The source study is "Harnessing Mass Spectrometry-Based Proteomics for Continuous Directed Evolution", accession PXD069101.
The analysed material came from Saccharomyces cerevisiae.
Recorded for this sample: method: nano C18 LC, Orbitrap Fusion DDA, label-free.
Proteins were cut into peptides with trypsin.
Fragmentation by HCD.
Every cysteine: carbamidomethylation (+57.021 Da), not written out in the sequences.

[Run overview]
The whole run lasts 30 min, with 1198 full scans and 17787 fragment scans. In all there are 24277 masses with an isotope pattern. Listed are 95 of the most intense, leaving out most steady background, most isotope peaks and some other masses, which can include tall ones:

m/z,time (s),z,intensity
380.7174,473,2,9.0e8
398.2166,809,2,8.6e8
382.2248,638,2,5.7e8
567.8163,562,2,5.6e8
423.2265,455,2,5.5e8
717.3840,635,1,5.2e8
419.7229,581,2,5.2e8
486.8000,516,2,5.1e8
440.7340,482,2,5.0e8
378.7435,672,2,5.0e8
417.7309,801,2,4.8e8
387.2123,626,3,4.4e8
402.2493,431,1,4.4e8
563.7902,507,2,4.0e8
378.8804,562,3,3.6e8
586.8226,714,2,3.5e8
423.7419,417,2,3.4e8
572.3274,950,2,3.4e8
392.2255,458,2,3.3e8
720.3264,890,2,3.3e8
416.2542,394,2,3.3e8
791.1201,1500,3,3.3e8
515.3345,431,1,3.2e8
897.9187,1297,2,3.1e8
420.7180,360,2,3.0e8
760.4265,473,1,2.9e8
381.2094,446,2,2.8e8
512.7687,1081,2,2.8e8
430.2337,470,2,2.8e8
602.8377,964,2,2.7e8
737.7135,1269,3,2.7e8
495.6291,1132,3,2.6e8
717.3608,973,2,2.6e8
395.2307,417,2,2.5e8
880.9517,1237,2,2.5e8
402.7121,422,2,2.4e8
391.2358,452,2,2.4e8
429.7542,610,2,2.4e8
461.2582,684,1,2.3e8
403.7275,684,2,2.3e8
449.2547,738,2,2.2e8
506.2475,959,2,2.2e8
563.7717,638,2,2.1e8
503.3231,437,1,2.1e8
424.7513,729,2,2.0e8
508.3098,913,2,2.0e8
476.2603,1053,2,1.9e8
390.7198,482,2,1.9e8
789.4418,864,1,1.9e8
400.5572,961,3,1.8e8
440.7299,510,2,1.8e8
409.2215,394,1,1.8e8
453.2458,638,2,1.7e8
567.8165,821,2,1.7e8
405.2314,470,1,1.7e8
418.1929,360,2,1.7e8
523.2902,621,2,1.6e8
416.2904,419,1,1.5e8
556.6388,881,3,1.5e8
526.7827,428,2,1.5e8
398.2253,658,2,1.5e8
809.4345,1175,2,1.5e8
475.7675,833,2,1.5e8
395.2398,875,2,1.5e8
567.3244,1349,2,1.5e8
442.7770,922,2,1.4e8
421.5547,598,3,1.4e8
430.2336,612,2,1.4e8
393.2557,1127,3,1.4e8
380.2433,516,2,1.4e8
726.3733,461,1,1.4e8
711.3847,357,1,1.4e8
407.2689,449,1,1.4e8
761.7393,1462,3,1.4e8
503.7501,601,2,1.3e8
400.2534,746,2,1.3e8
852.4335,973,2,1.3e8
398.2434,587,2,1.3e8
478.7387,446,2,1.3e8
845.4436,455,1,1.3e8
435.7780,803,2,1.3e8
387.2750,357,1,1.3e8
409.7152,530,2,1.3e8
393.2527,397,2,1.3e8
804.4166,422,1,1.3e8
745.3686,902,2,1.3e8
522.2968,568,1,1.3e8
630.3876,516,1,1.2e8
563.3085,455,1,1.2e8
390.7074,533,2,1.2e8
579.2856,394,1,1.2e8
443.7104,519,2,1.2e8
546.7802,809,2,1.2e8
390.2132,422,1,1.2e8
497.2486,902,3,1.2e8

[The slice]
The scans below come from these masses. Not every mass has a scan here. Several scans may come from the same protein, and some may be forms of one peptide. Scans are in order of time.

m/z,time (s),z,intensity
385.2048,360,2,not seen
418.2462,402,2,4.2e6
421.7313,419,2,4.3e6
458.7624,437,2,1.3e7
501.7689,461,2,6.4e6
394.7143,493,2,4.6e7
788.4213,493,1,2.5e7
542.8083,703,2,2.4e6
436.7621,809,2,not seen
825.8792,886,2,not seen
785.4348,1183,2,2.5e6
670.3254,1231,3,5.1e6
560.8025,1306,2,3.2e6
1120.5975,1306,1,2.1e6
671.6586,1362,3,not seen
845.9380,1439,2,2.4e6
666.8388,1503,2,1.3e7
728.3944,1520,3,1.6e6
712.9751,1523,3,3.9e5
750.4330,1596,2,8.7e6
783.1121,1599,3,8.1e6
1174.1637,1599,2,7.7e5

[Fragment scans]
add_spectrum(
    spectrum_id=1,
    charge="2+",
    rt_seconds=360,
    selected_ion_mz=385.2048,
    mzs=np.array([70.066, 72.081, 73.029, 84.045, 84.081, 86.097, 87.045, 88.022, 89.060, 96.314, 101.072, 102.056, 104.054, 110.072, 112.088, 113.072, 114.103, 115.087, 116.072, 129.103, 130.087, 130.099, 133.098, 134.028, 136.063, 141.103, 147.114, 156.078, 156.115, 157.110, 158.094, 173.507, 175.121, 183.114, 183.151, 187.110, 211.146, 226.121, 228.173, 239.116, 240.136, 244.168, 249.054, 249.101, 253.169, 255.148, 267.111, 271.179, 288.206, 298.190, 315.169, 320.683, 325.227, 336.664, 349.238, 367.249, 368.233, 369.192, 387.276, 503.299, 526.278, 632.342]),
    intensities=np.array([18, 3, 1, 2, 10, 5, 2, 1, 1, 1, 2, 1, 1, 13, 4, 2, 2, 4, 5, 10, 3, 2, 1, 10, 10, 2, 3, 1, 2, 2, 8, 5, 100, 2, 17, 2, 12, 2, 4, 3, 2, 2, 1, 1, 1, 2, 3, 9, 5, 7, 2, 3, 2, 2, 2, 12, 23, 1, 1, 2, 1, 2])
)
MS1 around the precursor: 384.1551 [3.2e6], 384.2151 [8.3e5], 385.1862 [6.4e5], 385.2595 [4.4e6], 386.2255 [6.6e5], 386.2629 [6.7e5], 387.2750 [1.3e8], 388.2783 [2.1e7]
Plausible peptides: {"HEVTAGR": "85%"}
Assigned peaks: 72.081 -> V immonium, 84.045 -> E-H2O immonium, 102.056 -> E immonium, 110.072 -> H immonium, 112.088 -> R-NH3 immonium, 157.110 -> y1-H2O, 158.094 -> y1-NH3, 175.121 -> y1, 239.116 -> a2, 249.101 -> b2-H2O, 267.111 -> b2, 503.299 -> y5, 632.342 -> y6

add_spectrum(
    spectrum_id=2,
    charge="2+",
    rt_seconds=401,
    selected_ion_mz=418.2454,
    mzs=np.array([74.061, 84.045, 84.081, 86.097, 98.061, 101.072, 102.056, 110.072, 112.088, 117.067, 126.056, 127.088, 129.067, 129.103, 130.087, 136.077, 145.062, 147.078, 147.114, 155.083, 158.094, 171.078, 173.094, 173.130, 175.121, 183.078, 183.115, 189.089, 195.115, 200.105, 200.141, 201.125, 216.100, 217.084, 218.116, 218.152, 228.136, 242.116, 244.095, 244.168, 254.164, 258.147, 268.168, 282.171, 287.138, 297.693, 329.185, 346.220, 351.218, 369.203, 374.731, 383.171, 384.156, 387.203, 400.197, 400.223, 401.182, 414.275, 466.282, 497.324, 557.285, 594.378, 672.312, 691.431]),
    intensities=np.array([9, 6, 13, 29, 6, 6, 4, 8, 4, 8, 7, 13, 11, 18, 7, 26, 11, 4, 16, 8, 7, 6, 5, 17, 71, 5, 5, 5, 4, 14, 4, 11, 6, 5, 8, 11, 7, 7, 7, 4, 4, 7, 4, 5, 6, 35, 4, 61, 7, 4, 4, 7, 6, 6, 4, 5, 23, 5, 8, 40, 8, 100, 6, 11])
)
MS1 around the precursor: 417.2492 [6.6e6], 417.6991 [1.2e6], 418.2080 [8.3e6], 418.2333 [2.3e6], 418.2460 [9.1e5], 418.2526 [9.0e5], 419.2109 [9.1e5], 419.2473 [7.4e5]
Plausible peptides: {"SGPPPRPK": "99%"}
Assigned peaks: 84.081 -> K-NH3 immonium, 112.088 -> R-NH3 immonium, 117.067 -> a2, 129.103 -> y1-H2O, 130.087 -> y1-NH3, 145.062 -> b2, 147.114 -> y1, 242.116 -> b3, 244.168 -> y2, 297.693 -> y5^2, 346.220 -> y6^2, 351.218 -> internal PPR, 374.731 -> y7^2, 497.324 -> y4, 594.378 -> y5, 691.431 -> y6

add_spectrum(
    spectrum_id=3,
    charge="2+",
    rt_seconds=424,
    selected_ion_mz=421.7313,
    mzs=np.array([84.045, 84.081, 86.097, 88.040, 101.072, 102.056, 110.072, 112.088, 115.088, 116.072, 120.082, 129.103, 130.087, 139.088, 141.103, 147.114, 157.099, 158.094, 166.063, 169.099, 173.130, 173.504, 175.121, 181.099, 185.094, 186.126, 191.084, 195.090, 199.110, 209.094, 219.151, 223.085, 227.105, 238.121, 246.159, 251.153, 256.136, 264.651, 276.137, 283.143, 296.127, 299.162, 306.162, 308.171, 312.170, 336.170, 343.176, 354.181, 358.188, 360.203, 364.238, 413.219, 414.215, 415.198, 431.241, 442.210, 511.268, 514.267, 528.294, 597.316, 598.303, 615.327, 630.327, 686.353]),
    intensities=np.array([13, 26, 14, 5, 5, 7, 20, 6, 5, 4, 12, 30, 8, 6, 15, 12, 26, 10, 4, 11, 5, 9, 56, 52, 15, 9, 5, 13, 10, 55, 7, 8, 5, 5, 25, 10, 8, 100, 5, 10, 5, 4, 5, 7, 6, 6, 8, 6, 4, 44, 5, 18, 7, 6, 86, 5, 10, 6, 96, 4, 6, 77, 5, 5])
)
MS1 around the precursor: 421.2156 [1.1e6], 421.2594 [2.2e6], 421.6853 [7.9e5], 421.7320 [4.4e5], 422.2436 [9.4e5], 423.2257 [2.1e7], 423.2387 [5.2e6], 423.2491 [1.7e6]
Plausible peptides: {"REEVPGR": "65%"}
Assigned peaks: 84.045 -> E-H2O immonium, 102.056 -> E immonium, 112.088 -> R-NH3 immonium, 158.094 -> y1-NH3, 175.121 -> y1, 306.162 -> b5^2, 312.170 -> y3-NH3, 413.219 -> parent-NH3^2, 415.198 -> b3, 514.267 -> b4, 686.353 -> y6

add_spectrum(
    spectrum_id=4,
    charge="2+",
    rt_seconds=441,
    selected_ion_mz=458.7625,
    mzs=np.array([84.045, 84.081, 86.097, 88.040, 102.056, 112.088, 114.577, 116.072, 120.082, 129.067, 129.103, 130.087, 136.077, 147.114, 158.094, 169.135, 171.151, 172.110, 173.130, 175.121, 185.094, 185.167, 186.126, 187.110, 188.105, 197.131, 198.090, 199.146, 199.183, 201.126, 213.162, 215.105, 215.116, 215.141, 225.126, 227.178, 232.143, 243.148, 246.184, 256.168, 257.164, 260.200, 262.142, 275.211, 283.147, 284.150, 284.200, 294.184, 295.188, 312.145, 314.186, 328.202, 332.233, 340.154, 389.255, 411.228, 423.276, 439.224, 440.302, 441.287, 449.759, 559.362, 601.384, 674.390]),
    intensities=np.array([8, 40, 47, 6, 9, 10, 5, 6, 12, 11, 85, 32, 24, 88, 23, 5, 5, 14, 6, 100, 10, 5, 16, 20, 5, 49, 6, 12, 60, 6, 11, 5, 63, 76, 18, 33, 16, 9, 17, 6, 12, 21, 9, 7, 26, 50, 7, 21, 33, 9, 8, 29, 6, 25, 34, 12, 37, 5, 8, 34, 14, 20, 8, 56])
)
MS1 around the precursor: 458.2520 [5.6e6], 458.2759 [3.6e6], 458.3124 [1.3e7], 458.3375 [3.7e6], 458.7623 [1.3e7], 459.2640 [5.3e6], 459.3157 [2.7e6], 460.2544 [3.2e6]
Plausible peptides: {"EIDVAGGKK": "99%"}
Assigned peaks: 84.045 -> E-H2O immonium, 84.081 -> K-NH3 immonium, 86.097 -> L/I immonium, 88.040 -> D immonium, 102.056 -> a1, 129.103 -> y1-H2O, 130.087 -> y1-NH3, 147.114 -> y1, 215.141 -> a2, 225.126 -> b2-H2O, 243.148 -> internal GGK, 275.211 -> y2, 314.186 -> internal AGGK, 332.233 -> y3, 340.154 -> b3-H2O, 389.255 -> y4, 439.224 -> b4-H2O, 449.759 -> parent-H2O^2, 559.362 -> y6, 674.390 -> y7

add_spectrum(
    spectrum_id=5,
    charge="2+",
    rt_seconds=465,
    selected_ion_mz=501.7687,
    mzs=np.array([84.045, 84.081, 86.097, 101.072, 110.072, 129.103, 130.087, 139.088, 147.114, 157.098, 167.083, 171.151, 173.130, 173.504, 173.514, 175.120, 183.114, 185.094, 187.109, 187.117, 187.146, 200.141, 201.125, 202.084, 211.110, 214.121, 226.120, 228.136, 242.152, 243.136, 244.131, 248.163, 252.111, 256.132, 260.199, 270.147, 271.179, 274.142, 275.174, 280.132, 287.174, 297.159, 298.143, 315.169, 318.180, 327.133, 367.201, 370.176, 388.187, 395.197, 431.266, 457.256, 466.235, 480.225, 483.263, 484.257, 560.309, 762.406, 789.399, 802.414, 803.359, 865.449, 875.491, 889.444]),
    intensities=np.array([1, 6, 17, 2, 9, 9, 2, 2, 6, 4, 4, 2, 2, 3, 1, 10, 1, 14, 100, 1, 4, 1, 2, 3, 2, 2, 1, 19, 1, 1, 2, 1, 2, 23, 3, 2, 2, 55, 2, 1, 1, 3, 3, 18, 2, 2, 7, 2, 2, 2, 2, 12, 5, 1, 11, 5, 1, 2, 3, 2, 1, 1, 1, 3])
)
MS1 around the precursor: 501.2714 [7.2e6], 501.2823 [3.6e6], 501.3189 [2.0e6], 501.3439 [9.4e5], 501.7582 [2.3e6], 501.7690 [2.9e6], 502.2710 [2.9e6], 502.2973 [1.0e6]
Plausible peptides: {"LSNQEIGNK": "99%"}
Assigned peaks: 84.045 -> E-H2O immonium, 84.081 -> K-NH3 immonium, 86.097 -> L/I immonium, 101.072 -> Q immonium, 129.103 -> y1-H2O, 130.087 -> y1-NH3, 147.114 -> y1, 173.130 -> a2, 183.114 -> b2-H2O, 201.125 -> b2, 244.131 -> y2-NH3, 287.174 -> a3, 297.159 -> b3-H2O, 298.143 -> b3-NH3, 315.169 -> b3, 318.180 -> y3, 431.266 -> y4, 560.309 -> y5, 802.414 -> y7, 889.444 -> y8

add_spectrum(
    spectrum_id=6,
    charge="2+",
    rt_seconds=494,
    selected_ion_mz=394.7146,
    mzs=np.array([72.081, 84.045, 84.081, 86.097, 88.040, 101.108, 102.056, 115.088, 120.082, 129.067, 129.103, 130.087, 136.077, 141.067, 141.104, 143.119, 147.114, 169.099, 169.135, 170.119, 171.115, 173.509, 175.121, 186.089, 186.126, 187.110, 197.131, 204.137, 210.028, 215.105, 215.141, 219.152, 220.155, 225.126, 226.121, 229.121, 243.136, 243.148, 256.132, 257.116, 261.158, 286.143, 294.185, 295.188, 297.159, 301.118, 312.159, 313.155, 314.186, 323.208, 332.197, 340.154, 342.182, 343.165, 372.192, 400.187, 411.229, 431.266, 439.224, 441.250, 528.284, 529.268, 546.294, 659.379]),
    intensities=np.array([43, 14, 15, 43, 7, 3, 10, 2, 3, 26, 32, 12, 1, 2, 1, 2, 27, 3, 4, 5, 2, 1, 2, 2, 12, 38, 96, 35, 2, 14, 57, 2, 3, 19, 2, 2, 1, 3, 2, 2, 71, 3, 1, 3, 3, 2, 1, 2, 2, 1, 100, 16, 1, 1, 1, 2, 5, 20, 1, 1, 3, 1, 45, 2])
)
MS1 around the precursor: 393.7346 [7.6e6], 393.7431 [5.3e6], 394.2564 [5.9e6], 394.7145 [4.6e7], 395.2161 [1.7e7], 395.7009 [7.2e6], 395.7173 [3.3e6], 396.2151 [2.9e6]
Against scan 4, this peptide measures about 128.10 Da lighter. Recurring here: that scan's y1. Moved by the same mass: that scan's y3 to 204.137 (y2 here), y4 to 261.158 (y3 here), y6 to 431.266 (y5 here), y7 to 546.294 (y6 here).
Plausible peptides: {"EIDVAGGK": "99%"}
Assigned peaks: 72.081 -> V immonium, 84.045 -> E-H2O immonium, 84.081 -> K-NH3 immonium, 86.097 -> L/I immonium, 88.040 -> D immonium, 101.108 -> K immonium, 102.056 -> a1, 129.067 -> internal AG, 129.103 -> y1-H2O, 130.087 -> y1-NH3, 143.119 -> internal VA-CO, 147.114 -> y1, 171.115 -> internal VA, 186.089 -> internal AGG, 186.126 -> y2-H2O, 187.110 -> y2-NH3, 204.137 -> y2, 215.105 -> internal DV, 215.141 -> a2, 225.126 -> b2-H2O, 229.121 -> internal ID, 243.136 -> b2, 243.148 -> y3-H2O, 261.158 -> y3, 286.143 -> internal DVA, 314.186 -> y4-H2O, 332.197 -> y4, 340.154 -> b3-H2O, 343.165 -> internal DVAG, 431.266 -> y5, 439.224 -> b4-H2O, 528.284 -> y6-H2O, 529.268 -> y6-NH3, 546.294 -> y6, 659.379 -> y7

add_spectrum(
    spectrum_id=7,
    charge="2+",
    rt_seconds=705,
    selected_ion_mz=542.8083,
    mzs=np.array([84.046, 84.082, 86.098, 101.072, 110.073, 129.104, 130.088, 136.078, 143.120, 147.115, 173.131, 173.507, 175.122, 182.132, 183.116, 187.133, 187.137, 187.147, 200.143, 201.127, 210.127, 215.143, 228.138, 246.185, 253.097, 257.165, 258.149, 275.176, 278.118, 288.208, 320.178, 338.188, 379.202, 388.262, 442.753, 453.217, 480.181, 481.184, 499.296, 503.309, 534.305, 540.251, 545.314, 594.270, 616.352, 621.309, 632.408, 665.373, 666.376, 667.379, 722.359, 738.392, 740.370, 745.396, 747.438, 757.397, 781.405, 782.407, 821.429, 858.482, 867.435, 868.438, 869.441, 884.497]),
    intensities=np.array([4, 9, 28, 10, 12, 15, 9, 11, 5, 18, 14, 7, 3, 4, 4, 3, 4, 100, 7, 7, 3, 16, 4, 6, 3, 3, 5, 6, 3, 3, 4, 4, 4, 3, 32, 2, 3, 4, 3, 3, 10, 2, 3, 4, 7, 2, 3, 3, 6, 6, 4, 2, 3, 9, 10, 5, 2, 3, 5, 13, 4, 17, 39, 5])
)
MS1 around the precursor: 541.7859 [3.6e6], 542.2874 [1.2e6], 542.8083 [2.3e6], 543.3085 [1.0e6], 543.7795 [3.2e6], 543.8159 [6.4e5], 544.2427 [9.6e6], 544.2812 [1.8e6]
Plausible peptides: {"SLHDSLSVVK": "99%"}
Assigned peaks: 84.082 -> K-NH3 immonium, 86.098 -> L/I immonium, 110.073 -> H immonium, 129.104 -> y1-H2O, 130.088 -> y1-NH3, 147.115 -> y1, 173.131 -> a2, 183.116 -> b2-H2O, 201.127 -> b2, 246.185 -> y2, 320.178 -> b3-H2O, 338.188 -> b3, 442.753 -> y8^2, 453.217 -> b4, 499.296 -> y9^2, 540.251 -> b5, 632.408 -> y6, 722.359 -> b7-H2O, 740.370 -> b7, 747.438 -> y7, 821.429 -> b8-H2O, 884.497 -> y8

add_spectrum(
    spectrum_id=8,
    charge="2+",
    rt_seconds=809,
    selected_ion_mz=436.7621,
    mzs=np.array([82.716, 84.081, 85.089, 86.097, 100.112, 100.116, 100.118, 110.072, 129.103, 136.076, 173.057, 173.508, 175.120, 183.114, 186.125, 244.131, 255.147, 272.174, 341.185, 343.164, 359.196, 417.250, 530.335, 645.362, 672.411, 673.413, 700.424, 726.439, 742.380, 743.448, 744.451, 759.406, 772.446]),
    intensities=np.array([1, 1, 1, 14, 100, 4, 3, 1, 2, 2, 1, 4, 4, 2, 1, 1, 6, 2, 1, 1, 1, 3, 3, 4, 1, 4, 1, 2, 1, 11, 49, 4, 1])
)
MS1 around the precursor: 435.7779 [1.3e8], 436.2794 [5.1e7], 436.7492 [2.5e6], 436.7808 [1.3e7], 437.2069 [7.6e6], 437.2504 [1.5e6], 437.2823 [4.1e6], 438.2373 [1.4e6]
Plausible peptides: {"DKPLLER via the M+2 peak": "50%"}
Assigned peaks: 84.081 -> K-NH3 immonium, 86.097 -> L/I immonium, 175.120 -> y1, 244.131 -> b2, 341.185 -> b3, 417.250 -> y3, 530.335 -> y4

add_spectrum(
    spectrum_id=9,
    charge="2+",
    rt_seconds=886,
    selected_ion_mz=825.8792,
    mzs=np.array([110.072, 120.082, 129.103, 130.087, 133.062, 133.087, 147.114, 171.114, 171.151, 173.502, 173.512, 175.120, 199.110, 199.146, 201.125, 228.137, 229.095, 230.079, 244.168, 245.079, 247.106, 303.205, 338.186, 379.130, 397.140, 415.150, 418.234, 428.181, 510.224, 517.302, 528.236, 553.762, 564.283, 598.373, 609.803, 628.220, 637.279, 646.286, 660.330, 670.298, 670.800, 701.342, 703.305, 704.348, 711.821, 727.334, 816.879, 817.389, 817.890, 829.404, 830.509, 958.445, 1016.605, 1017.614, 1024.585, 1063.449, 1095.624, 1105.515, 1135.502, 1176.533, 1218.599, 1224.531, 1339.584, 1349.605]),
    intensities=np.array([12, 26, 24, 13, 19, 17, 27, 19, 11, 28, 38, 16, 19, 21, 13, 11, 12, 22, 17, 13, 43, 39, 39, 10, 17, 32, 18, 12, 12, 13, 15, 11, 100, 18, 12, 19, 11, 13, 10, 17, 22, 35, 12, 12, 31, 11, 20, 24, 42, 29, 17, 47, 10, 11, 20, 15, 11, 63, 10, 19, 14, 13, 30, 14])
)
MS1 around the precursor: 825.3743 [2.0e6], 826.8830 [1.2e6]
Plausible peptides: {"EDSTLFEQHPEYR": "99%"}
Assigned peaks: 110.072 -> H immonium, 120.082 -> F immonium, 175.120 -> y1, 245.079 -> b2, 338.186 -> y2, 415.150 -> b4-H2O, 528.236 -> b5-H2O, 564.283 -> y4, 609.803 -> y9^2, 660.330 -> y10^2, 701.342 -> y5, 816.879 -> parent-H2O^2, 829.404 -> y6, 958.445 -> y7, 1105.515 -> y8, 1218.599 -> y9

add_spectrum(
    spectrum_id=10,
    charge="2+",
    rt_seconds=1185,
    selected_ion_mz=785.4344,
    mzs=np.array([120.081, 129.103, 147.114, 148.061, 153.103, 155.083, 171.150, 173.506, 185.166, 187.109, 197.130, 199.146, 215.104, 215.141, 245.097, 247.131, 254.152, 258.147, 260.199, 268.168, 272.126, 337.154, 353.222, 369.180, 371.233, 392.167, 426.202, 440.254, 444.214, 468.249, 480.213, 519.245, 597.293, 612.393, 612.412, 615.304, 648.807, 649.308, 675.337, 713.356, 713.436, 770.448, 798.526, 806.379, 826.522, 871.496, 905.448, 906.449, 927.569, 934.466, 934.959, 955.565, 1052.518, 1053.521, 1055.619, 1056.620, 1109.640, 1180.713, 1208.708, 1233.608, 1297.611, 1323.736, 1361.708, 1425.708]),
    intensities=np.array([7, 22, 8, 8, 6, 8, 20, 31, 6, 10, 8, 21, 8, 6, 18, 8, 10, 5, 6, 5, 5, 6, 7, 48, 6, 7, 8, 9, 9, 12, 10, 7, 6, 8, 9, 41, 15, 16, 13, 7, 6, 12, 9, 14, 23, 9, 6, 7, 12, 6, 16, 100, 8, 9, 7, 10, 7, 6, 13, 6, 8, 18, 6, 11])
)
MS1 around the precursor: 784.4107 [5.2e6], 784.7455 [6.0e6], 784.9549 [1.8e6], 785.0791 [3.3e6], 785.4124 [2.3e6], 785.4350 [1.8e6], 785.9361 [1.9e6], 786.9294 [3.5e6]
Plausible peptides: {"RITQITIEPGVDVE": "99%"}
Assigned peaks: 148.061 -> y1, 247.131 -> y2, 254.152 -> internal PGV, 272.126 -> internal GVD, 369.180 -> internal PGVD, 468.249 -> internal PGVDV, 597.293 -> y6-H2O, 612.393 -> b5, 615.304 -> y6, 713.436 -> b6, 798.526 -> a7, 826.522 -> b7, 927.569 -> a8, 955.565 -> b8, 1109.640 -> b10, 1180.713 -> a11, 1208.708 -> b11, 1323.736 -> b12

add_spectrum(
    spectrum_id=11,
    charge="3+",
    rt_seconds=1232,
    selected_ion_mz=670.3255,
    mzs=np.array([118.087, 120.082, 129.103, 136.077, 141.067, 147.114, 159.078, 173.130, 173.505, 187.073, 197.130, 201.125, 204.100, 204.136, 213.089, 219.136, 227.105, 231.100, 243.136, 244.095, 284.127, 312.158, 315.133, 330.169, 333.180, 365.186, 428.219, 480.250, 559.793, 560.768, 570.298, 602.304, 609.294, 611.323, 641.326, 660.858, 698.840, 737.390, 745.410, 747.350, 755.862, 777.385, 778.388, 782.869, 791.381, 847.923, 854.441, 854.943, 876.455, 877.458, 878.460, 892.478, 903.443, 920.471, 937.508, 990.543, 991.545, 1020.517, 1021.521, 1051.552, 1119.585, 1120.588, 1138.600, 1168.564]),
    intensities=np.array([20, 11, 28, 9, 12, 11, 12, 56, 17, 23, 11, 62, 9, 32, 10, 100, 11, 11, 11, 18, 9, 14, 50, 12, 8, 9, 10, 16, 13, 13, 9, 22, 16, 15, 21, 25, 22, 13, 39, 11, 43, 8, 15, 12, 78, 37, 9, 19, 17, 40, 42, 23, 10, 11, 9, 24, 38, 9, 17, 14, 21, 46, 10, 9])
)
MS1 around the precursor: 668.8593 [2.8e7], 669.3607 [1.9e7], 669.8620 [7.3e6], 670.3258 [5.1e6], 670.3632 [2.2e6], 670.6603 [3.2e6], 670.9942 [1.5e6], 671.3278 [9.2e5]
Plausible peptides: {"ADQLANDTENSLKEFEGK": "65%", "ADQLANDTENSIKEFEGK": "30%"}
Assigned peaks (best match): 120.082 -> F immonium, 129.103 -> y1-H2O, 147.114 -> y1, 159.078 -> a2, 187.073 -> b2, 204.136 -> y2, 315.133 -> b3, 333.180 -> y3, 428.219 -> b4, 480.250 -> y4, 609.294 -> y5, 641.326 -> y11^2, 698.840 -> y12^2, 737.390 -> y6, 747.350 -> y13-NH3^2, 755.862 -> y13^2, 782.869 -> y14-NH3^2, 791.381 -> y14^2, 847.923 -> y15^2, 903.443 -> y16-NH3^2, 937.508 -> y8, 1051.552 -> y9

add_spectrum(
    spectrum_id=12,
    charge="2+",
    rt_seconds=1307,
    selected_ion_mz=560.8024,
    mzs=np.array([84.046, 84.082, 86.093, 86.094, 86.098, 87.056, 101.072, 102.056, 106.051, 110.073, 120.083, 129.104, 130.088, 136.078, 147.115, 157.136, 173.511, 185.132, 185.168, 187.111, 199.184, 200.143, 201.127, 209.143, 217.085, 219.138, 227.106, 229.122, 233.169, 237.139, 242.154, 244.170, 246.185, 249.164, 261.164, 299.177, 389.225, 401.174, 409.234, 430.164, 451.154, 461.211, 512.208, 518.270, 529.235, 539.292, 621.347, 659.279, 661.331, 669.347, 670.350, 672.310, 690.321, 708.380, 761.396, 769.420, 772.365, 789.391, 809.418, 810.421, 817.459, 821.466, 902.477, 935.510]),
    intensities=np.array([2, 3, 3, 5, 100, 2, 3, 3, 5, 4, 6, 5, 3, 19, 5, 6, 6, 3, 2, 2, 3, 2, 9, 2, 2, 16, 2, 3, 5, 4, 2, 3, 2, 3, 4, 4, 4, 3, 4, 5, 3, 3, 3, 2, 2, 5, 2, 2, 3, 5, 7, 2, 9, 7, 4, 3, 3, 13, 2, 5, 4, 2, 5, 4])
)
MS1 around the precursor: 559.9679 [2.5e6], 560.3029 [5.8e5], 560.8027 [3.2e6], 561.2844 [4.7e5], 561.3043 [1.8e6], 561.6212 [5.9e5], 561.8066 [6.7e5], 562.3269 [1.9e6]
Plausible peptides: {"FLQEGDVIIS": "99%"}
Assigned peaks: 84.046 -> E-H2O immonium, 86.098 -> L/I immonium, 101.072 -> Q immonium, 102.056 -> E immonium, 106.051 -> y1, 120.083 -> F immonium, 201.127 -> y2-H2O, 219.138 -> y2, 233.169 -> a2, 242.154 -> internal LQ, 261.164 -> b2, 389.225 -> b3, 401.174 -> internal EGDV, 430.164 -> internal QEGD, 518.270 -> b4, 672.310 -> b6-H2O, 690.321 -> b6, 761.396 -> a7, 772.365 -> b7-NH3, 789.391 -> b7, 902.477 -> b8

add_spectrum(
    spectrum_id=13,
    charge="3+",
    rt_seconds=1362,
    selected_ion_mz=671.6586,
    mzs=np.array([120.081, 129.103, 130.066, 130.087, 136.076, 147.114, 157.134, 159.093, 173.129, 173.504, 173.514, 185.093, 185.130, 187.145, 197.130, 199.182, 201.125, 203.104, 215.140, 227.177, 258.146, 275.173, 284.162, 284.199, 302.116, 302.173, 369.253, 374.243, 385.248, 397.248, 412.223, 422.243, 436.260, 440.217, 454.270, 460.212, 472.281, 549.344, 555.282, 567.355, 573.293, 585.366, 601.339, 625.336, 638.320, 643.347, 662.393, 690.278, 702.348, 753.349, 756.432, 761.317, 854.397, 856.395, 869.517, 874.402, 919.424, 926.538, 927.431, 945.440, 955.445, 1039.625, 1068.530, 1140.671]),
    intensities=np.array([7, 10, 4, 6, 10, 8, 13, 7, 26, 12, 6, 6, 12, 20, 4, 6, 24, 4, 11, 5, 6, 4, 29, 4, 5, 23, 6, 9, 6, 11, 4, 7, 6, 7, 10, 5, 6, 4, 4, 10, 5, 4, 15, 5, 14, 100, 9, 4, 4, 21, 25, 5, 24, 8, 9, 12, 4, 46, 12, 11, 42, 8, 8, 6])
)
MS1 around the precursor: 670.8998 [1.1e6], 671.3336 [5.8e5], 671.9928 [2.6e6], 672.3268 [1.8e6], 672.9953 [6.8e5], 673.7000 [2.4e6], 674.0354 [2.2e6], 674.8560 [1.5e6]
Plausible peptides: {"IATTGEWDALTTDSEFQK": "99%"}
Assigned peaks: 120.081 -> F immonium, 129.103 -> y1-H2O, 130.087 -> y1-NH3, 147.114 -> y1, 157.134 -> a2, 159.093 -> W immonium, 185.130 -> b2, 258.146 -> y2-NH3, 275.173 -> y2, 422.243 -> y3, 555.282 -> b6-H2O, 573.293 -> b6, 638.320 -> y5, 753.349 -> y6, 854.397 -> y7, 856.395 -> b8-H2O, 874.402 -> b8, 927.431 -> b9-H2O, 945.440 -> b9, 955.445 -> y8, 1068.530 -> y9
Further peaks fit a co-eluting peptide: SLTIGLIPGDGIGK/2 at m/z 670.90, with 201.125 -> b2, 302.173 -> b3, 374.243 -> y4, 472.281 -> b5, 585.366 -> b6, 643.347 -> y7, 756.432 -> y8, 869.517 -> y9, 926.538 -> y10, 1039.625 -> y11, 1140.671 -> y12

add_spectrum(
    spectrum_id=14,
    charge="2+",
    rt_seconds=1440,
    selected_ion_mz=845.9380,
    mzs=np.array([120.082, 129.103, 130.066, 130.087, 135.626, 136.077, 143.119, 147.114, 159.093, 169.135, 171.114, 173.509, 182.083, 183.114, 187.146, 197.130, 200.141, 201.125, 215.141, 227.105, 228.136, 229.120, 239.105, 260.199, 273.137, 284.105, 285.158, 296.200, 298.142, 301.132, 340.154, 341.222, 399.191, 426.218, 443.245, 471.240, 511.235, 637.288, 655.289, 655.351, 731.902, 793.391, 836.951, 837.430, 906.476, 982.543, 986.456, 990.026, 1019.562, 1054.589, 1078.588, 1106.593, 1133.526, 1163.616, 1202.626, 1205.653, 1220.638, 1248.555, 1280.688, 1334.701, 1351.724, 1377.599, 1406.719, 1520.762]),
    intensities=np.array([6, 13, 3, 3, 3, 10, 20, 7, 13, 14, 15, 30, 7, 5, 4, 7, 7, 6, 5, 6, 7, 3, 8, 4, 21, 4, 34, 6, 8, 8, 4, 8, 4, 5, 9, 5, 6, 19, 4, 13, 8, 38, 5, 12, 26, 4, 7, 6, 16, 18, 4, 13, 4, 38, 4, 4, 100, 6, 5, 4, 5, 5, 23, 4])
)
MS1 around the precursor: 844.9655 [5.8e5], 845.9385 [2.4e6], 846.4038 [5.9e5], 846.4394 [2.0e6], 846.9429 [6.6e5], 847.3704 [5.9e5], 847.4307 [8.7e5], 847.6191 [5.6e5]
Plausible peptides: {"GLNWGGSLIRPEATGY": "99%"}
Assigned peaks: 136.077 -> Y immonium, 143.119 -> a2, 159.093 -> W immonium, 171.114 -> b2, 182.083 -> y1, 183.114 -> internal SL-H2O, 200.141 -> internal LN-CO, 201.125 -> internal SL, 227.105 -> internal PE, 228.136 -> internal LN, 239.105 -> y2, 273.137 -> internal NW-CO, 285.158 -> b3, 298.142 -> internal PEA, 301.132 -> internal NW, 340.154 -> y3, 399.191 -> internal PEAT, 443.245 -> a4, 471.240 -> b4, 511.235 -> b5-NH3, 637.288 -> y6, 655.289 -> b7-NH3, 793.391 -> y7, 837.430 -> parent-NH3^2, 906.476 -> y8, 1019.562 -> y9, 1054.589 -> b10, 1106.593 -> y10, 1163.616 -> y11, 1202.626 -> y12-H2O, 1220.638 -> y12, 1280.688 -> b12, 1334.701 -> b13-NH3, 1351.724 -> b13, 1406.719 -> y13, 1520.762 -> y14

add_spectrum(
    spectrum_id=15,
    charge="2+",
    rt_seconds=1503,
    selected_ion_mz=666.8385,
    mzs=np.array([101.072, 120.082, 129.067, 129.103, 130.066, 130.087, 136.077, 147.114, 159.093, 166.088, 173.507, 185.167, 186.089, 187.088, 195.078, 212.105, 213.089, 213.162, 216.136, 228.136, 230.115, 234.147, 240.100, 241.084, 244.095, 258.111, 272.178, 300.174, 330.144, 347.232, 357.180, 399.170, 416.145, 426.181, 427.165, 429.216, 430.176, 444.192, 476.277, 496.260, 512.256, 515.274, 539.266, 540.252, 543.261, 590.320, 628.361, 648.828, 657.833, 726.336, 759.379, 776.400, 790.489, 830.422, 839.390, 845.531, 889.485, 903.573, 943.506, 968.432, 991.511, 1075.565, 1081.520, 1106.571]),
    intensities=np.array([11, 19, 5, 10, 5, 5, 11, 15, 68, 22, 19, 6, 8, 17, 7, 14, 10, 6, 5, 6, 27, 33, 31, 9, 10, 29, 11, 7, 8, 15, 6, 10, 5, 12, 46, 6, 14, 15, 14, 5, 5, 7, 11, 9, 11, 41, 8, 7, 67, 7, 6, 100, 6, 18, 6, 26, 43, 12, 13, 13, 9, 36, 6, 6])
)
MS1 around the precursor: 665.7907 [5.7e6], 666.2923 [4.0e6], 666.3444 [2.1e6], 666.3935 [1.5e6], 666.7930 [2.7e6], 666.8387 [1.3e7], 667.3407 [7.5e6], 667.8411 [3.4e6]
Plausible peptides: {"QEWLWNELSK": "99%"}
Assigned peaks: 101.072 -> a1, 129.103 -> y1-H2O, 130.087 -> y1-NH3, 147.114 -> y1, 159.093 -> W immonium, 216.136 -> y2-H2O, 230.115 -> a2, 234.147 -> y2, 240.100 -> b2-H2O, 241.084 -> b2-NH3, 244.095 -> internal NE, 258.111 -> b2, 272.178 -> internal WL-CO, 300.174 -> internal WL, 347.232 -> y3, 357.180 -> internal NEL, 426.181 -> b3-H2O, 427.165 -> b3-NH3, 429.216 -> internal EWL, 430.176 -> internal WNE, 444.192 -> b3, 476.277 -> y4, 539.266 -> b4-H2O, 540.252 -> b4-NH3, 543.261 -> internal LWNE, 590.320 -> y5, 657.833 -> parent-H2O^2, 726.336 -> b5-NH3, 759.379 -> y6-NH3, 776.400 -> y6, 839.390 -> b6-H2O, 889.485 -> y7, 968.432 -> b7-H2O, 1075.565 -> y8, 1081.520 -> b8-H2O
Further peaks fit a co-eluting peptide: GGLYLSDIGPWR/2 at m/z 667.36, with 228.136 -> b3, 515.274 -> y4, 628.361 -> y5, 830.422 -> y7, 943.506 -> y8, 1106.571 -> y9

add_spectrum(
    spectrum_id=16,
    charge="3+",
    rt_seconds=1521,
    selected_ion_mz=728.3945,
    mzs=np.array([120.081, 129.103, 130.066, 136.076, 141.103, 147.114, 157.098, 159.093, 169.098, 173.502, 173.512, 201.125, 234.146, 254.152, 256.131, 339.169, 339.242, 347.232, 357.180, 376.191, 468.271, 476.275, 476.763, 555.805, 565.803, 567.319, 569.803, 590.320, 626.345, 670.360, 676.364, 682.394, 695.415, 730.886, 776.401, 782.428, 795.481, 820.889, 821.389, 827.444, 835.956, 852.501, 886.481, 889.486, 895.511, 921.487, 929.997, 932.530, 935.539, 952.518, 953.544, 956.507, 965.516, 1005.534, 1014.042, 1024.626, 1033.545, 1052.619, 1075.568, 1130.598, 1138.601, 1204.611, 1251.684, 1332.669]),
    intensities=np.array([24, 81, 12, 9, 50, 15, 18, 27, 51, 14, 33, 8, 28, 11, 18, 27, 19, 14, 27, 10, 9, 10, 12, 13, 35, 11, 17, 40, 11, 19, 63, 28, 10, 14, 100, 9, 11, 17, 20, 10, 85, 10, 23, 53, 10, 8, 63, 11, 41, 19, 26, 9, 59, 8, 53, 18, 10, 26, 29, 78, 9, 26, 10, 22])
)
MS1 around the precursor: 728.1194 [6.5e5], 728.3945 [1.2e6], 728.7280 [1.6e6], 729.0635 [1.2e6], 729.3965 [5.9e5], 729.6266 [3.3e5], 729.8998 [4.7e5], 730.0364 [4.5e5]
Against scan 15, the neutral mass is about 850.50 Da heavier. Recurring here: scan 15's y1, y2, y3, y4, y5, y6, y7 and y8.
Plausible peptides: {"GVPASTPLKQEWLWNELSK": "99%"}
Assigned peaks: 129.103 -> a2, 141.103 -> internal PA-CO, 147.114 -> y1, 157.098 -> b2, 159.093 -> W immonium, 169.098 -> internal PA, 201.125 -> internal LS, 234.146 -> y2, 254.152 -> b3, 256.131 -> internal PAS, 339.169 -> internal NEL-H2O, 339.242 -> internal PLK, 347.232 -> y3, 357.180 -> internal NEL, 476.275 -> y4, 567.319 -> internal PASTPL, 590.320 -> y5, 676.364 -> y17^3, 730.886 -> y11^2, 776.401 -> y6, 782.428 -> internal PLKQEW, 827.444 -> y13-NH3^2, 835.956 -> y13^2, 886.481 -> y14^2, 889.486 -> y7, 921.487 -> y15-NH3^2, 929.997 -> y15^2, 956.507 -> y16-H2O^2, 965.516 -> y16^2, 1005.534 -> y17-NH3^2, 1014.042 -> y17^2, 1075.568 -> y8, 1204.611 -> y9, 1332.669 -> y10

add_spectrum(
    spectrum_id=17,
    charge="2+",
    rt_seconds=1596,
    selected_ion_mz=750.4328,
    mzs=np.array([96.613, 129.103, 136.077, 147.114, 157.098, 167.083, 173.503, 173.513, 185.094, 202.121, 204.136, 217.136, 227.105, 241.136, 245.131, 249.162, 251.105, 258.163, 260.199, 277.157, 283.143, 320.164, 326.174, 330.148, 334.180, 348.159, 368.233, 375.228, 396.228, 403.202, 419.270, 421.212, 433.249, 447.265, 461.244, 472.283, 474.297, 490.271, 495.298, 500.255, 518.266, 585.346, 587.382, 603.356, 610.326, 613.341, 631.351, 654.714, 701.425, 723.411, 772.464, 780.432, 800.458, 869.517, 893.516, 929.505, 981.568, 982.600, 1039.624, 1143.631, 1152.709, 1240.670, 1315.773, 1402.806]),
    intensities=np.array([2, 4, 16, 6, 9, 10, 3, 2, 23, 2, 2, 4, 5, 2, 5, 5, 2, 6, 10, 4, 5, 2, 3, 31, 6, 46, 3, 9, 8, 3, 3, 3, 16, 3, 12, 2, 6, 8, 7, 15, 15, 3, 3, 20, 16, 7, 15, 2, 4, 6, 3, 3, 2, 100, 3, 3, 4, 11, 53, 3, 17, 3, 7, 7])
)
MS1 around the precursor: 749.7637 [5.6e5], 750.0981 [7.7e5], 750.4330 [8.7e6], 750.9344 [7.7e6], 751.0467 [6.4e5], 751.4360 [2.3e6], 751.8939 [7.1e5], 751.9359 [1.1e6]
Plausible peptides: {"PSYLGLPANLVDLK": "99%"}
Assigned peaks: 129.103 -> y1-H2O, 136.077 -> Y immonium, 147.114 -> y1, 157.098 -> a2, 167.083 -> b2-H2O, 185.094 -> b2, 249.162 -> internal YL-CO, 251.105 -> internal SY, 260.199 -> y2, 277.157 -> internal YL, 283.143 -> internal PAN, 320.164 -> a3, 330.148 -> b3-H2O, 334.180 -> internal YLG, 348.159 -> b3, 375.228 -> y3, 396.228 -> internal LPAN, 421.212 -> internal SYLG, 433.249 -> a4, 447.265 -> internal YLGL, 461.244 -> b4, 474.297 -> y4, 490.271 -> a5, 495.298 -> internal PANLV, 500.255 -> b5-H2O, 518.266 -> b5, 587.382 -> y5, 603.356 -> a6, 610.326 -> internal PANLVD, 613.341 -> b6-H2O, 631.351 -> b6, 701.425 -> y6, 772.464 -> y7, 869.517 -> y8, 982.600 -> y9, 1039.624 -> y10, 1152.709 -> y11, 1240.670 -> b12, 1315.773 -> y12, 1402.806 -> y13

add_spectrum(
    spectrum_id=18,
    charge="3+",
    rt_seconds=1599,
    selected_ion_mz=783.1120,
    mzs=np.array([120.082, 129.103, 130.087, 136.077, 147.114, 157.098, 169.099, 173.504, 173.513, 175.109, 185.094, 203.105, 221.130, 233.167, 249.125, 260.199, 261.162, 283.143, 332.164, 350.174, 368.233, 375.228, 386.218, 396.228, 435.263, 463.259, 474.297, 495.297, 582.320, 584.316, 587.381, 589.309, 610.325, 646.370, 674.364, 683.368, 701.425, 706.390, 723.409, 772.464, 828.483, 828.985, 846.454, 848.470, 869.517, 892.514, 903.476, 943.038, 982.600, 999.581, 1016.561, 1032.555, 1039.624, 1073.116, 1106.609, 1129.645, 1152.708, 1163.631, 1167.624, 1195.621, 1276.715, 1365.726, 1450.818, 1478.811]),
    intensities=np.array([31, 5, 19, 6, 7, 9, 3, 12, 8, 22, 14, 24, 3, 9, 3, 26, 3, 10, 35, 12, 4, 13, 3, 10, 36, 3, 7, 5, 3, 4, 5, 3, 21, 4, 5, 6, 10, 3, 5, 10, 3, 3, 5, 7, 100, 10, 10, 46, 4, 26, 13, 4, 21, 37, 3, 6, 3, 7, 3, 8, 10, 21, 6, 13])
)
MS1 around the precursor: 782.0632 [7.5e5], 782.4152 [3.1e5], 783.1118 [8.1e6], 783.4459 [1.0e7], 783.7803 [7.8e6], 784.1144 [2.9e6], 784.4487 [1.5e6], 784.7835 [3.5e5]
Against scan 17, the neutral mass is about 847.46 Da heavier. The peaks in common include scan 17's y4, y5, y6, y7, y8, y9, y10 and y11. Moved by the same mass: that scan's b2 to 1032.555 (b9 here), b3 to 1195.621 (b10 here), b5 to 1365.726 (b12 here), b6 to 1478.811 (b13 here).
Plausible peptides: {"TTFITQRPSYLGLPANLVDLK": "99%"}
Assigned peaks: 120.082 -> F immonium, 129.103 -> y1-H2O, 130.087 -> y1-NH3, 136.077 -> Y immonium, 147.114 -> y1, 169.099 -> internal PA, 175.109 -> a2, 185.094 -> b2-H2O, 203.105 -> b2, 221.130 -> internal TF-CO, 233.167 -> internal FI-CO, 249.125 -> internal TF, 260.199 -> y2, 261.162 -> internal FI, 283.143 -> internal PAN, 332.164 -> b3-H2O, 350.174 -> b3, 375.228 -> y3, 386.218 -> internal TQR, 396.228 -> internal LPAN, 435.263 -> y8^2, 463.259 -> b4, 474.297 -> y4, 495.297 -> internal PANLV, 587.381 -> y5, 589.309 -> b10-H2O^2, 610.325 -> internal PANLVD, 683.368 -> b12^2, 701.425 -> y6, 772.464 -> y7, 828.483 -> y15^2, 828.985 -> y15^2 M+1, 848.470 -> b7, 869.517 -> y8, 892.514 -> y16^2, 943.038 -> y17^2, 982.600 -> y9, 999.581 -> y18^2, 1032.555 -> b9, 1039.624 -> y10, 1073.116 -> y19^2, 1152.708 -> y11, 1167.624 -> a10, 1195.621 -> b10, 1365.726 -> b12, 1450.818 -> a13, 1478.811 -> b13

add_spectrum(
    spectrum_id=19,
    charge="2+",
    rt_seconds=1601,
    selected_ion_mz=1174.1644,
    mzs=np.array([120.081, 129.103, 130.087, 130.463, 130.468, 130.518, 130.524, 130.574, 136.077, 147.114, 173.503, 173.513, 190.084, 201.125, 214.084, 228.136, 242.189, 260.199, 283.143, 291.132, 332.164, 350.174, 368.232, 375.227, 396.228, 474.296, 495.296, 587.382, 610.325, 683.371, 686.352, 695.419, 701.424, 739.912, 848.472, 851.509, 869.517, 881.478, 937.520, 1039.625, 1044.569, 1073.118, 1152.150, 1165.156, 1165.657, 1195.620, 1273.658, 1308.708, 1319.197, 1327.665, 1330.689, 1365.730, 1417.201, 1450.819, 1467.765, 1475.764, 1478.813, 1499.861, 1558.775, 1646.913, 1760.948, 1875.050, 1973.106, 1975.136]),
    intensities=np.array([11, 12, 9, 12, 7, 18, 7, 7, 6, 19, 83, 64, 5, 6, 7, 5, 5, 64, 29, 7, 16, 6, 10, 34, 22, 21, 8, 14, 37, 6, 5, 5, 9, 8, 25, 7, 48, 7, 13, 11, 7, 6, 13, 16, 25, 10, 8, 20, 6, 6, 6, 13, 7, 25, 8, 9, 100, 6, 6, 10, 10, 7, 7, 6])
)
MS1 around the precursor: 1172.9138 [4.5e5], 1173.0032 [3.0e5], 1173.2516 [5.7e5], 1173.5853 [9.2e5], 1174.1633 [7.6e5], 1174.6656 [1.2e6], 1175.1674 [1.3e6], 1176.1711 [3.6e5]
Same neutral mass as scan 18, in a different charge state and at about the same time. Shared peaks include that scan's y2, y3, y4, y5, y6, y8, y10 and y19^2.
Plausible peptides: {"TTFITQRPSYLGLPANLVDLK": "99%"}
Assigned peaks: 120.081 -> F immonium, 129.103 -> y1-H2O, 130.087 -> y1-NH3, 136.077 -> Y immonium, 147.114 -> y1, 228.136 -> internal NL, 242.189 -> y2-H2O, 260.199 -> y2, 283.143 -> internal PAN, 332.164 -> b3-H2O, 350.174 -> b3, 375.227 -> y3, 396.228 -> internal LPAN, 474.296 -> y4, 495.296 -> internal PANLV, 587.382 -> y5, 610.325 -> internal PANLVD, 683.371 -> b12^2, 701.424 -> y6, 739.912 -> b13^2, 848.472 -> b7, 851.509 -> y8-H2O, 869.517 -> y8, 937.520 -> b17^2, 1039.625 -> y10, 1044.569 -> b19^2, 1073.118 -> y19^2, 1165.156 -> parent-H2O^2, 1165.657 -> parent-NH3^2, 1195.620 -> b10, 1308.708 -> b11, 1365.730 -> b12, 1450.819 -> a13, 1478.813 -> b13, 1499.861 -> y14, 1646.913 -> b15, 1760.948 -> b16, 1973.106 -> b18

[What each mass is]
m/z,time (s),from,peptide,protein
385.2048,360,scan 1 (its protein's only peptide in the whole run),HEVTAGR,GLO2 (rests on one peptide)
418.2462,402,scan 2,SGPPPRPK,SRV2
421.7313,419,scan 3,REEVPGR (uncertain),"VMA2, if the peptide is right"
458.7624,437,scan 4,EIDVAGGKK,RPS7A
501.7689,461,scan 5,LSNQEIGNK,PAA1
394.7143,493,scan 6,EIDVAGGK,RPS7A
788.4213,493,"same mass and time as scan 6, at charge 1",EIDVAGGK,RPS7A
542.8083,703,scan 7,SLHDSLSVVK,TCP1
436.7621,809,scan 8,DKPLLER via the M+2 peak (uncertain),"YMR196W, if the peptide is right"
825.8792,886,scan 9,EDSTLFEQHPEYR,GDH1
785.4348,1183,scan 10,RITQITIEPGVDVE,RPS20
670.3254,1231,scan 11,ADQLANDTENSLKEFEGK (I or L uncertain),SSC1 (or a close relative)
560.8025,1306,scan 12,FLQEGDVIIS,PDC6
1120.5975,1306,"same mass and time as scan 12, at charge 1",FLQEGDVIIS,PDC6
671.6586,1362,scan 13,IATTGEWDALTTDSEFQK,PDC6
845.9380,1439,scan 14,GLNWGGSLIRPEATGY,GDH1
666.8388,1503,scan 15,QEWLWNELSK,PDC6
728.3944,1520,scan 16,GVPASTPLKQEWLWNELSK,PDC6
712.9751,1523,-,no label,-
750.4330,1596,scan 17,PSYLGLPANLVDLK,PDC6
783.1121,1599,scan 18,TTFITQRPSYLGLPANLVDLK,PDC6
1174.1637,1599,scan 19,TTFITQRPSYLGLPANLVDLK,PDC6

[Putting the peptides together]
- Scans 4 and 6: 2 peptides of Small ribosomal subunit protein eS7A (RPS7A, P26786). These scans cover residues 48-56 of its 190 residues.
- Scans 9 and 14: 2 peptides of NADP-specific glutamate dehydrogenase 1 (GDH1, P07262). These scans cover residues 18-30 and 180-195 of its 454 residues.
- Scans 12, 13, 15, 16, 17, 18 and 19: 6 peptides of Pyruvate decarboxylase isozyme 3 (PDC6, P26263). These scans cover residues 155-175, 358-386 and 512-529 of its 563 residues.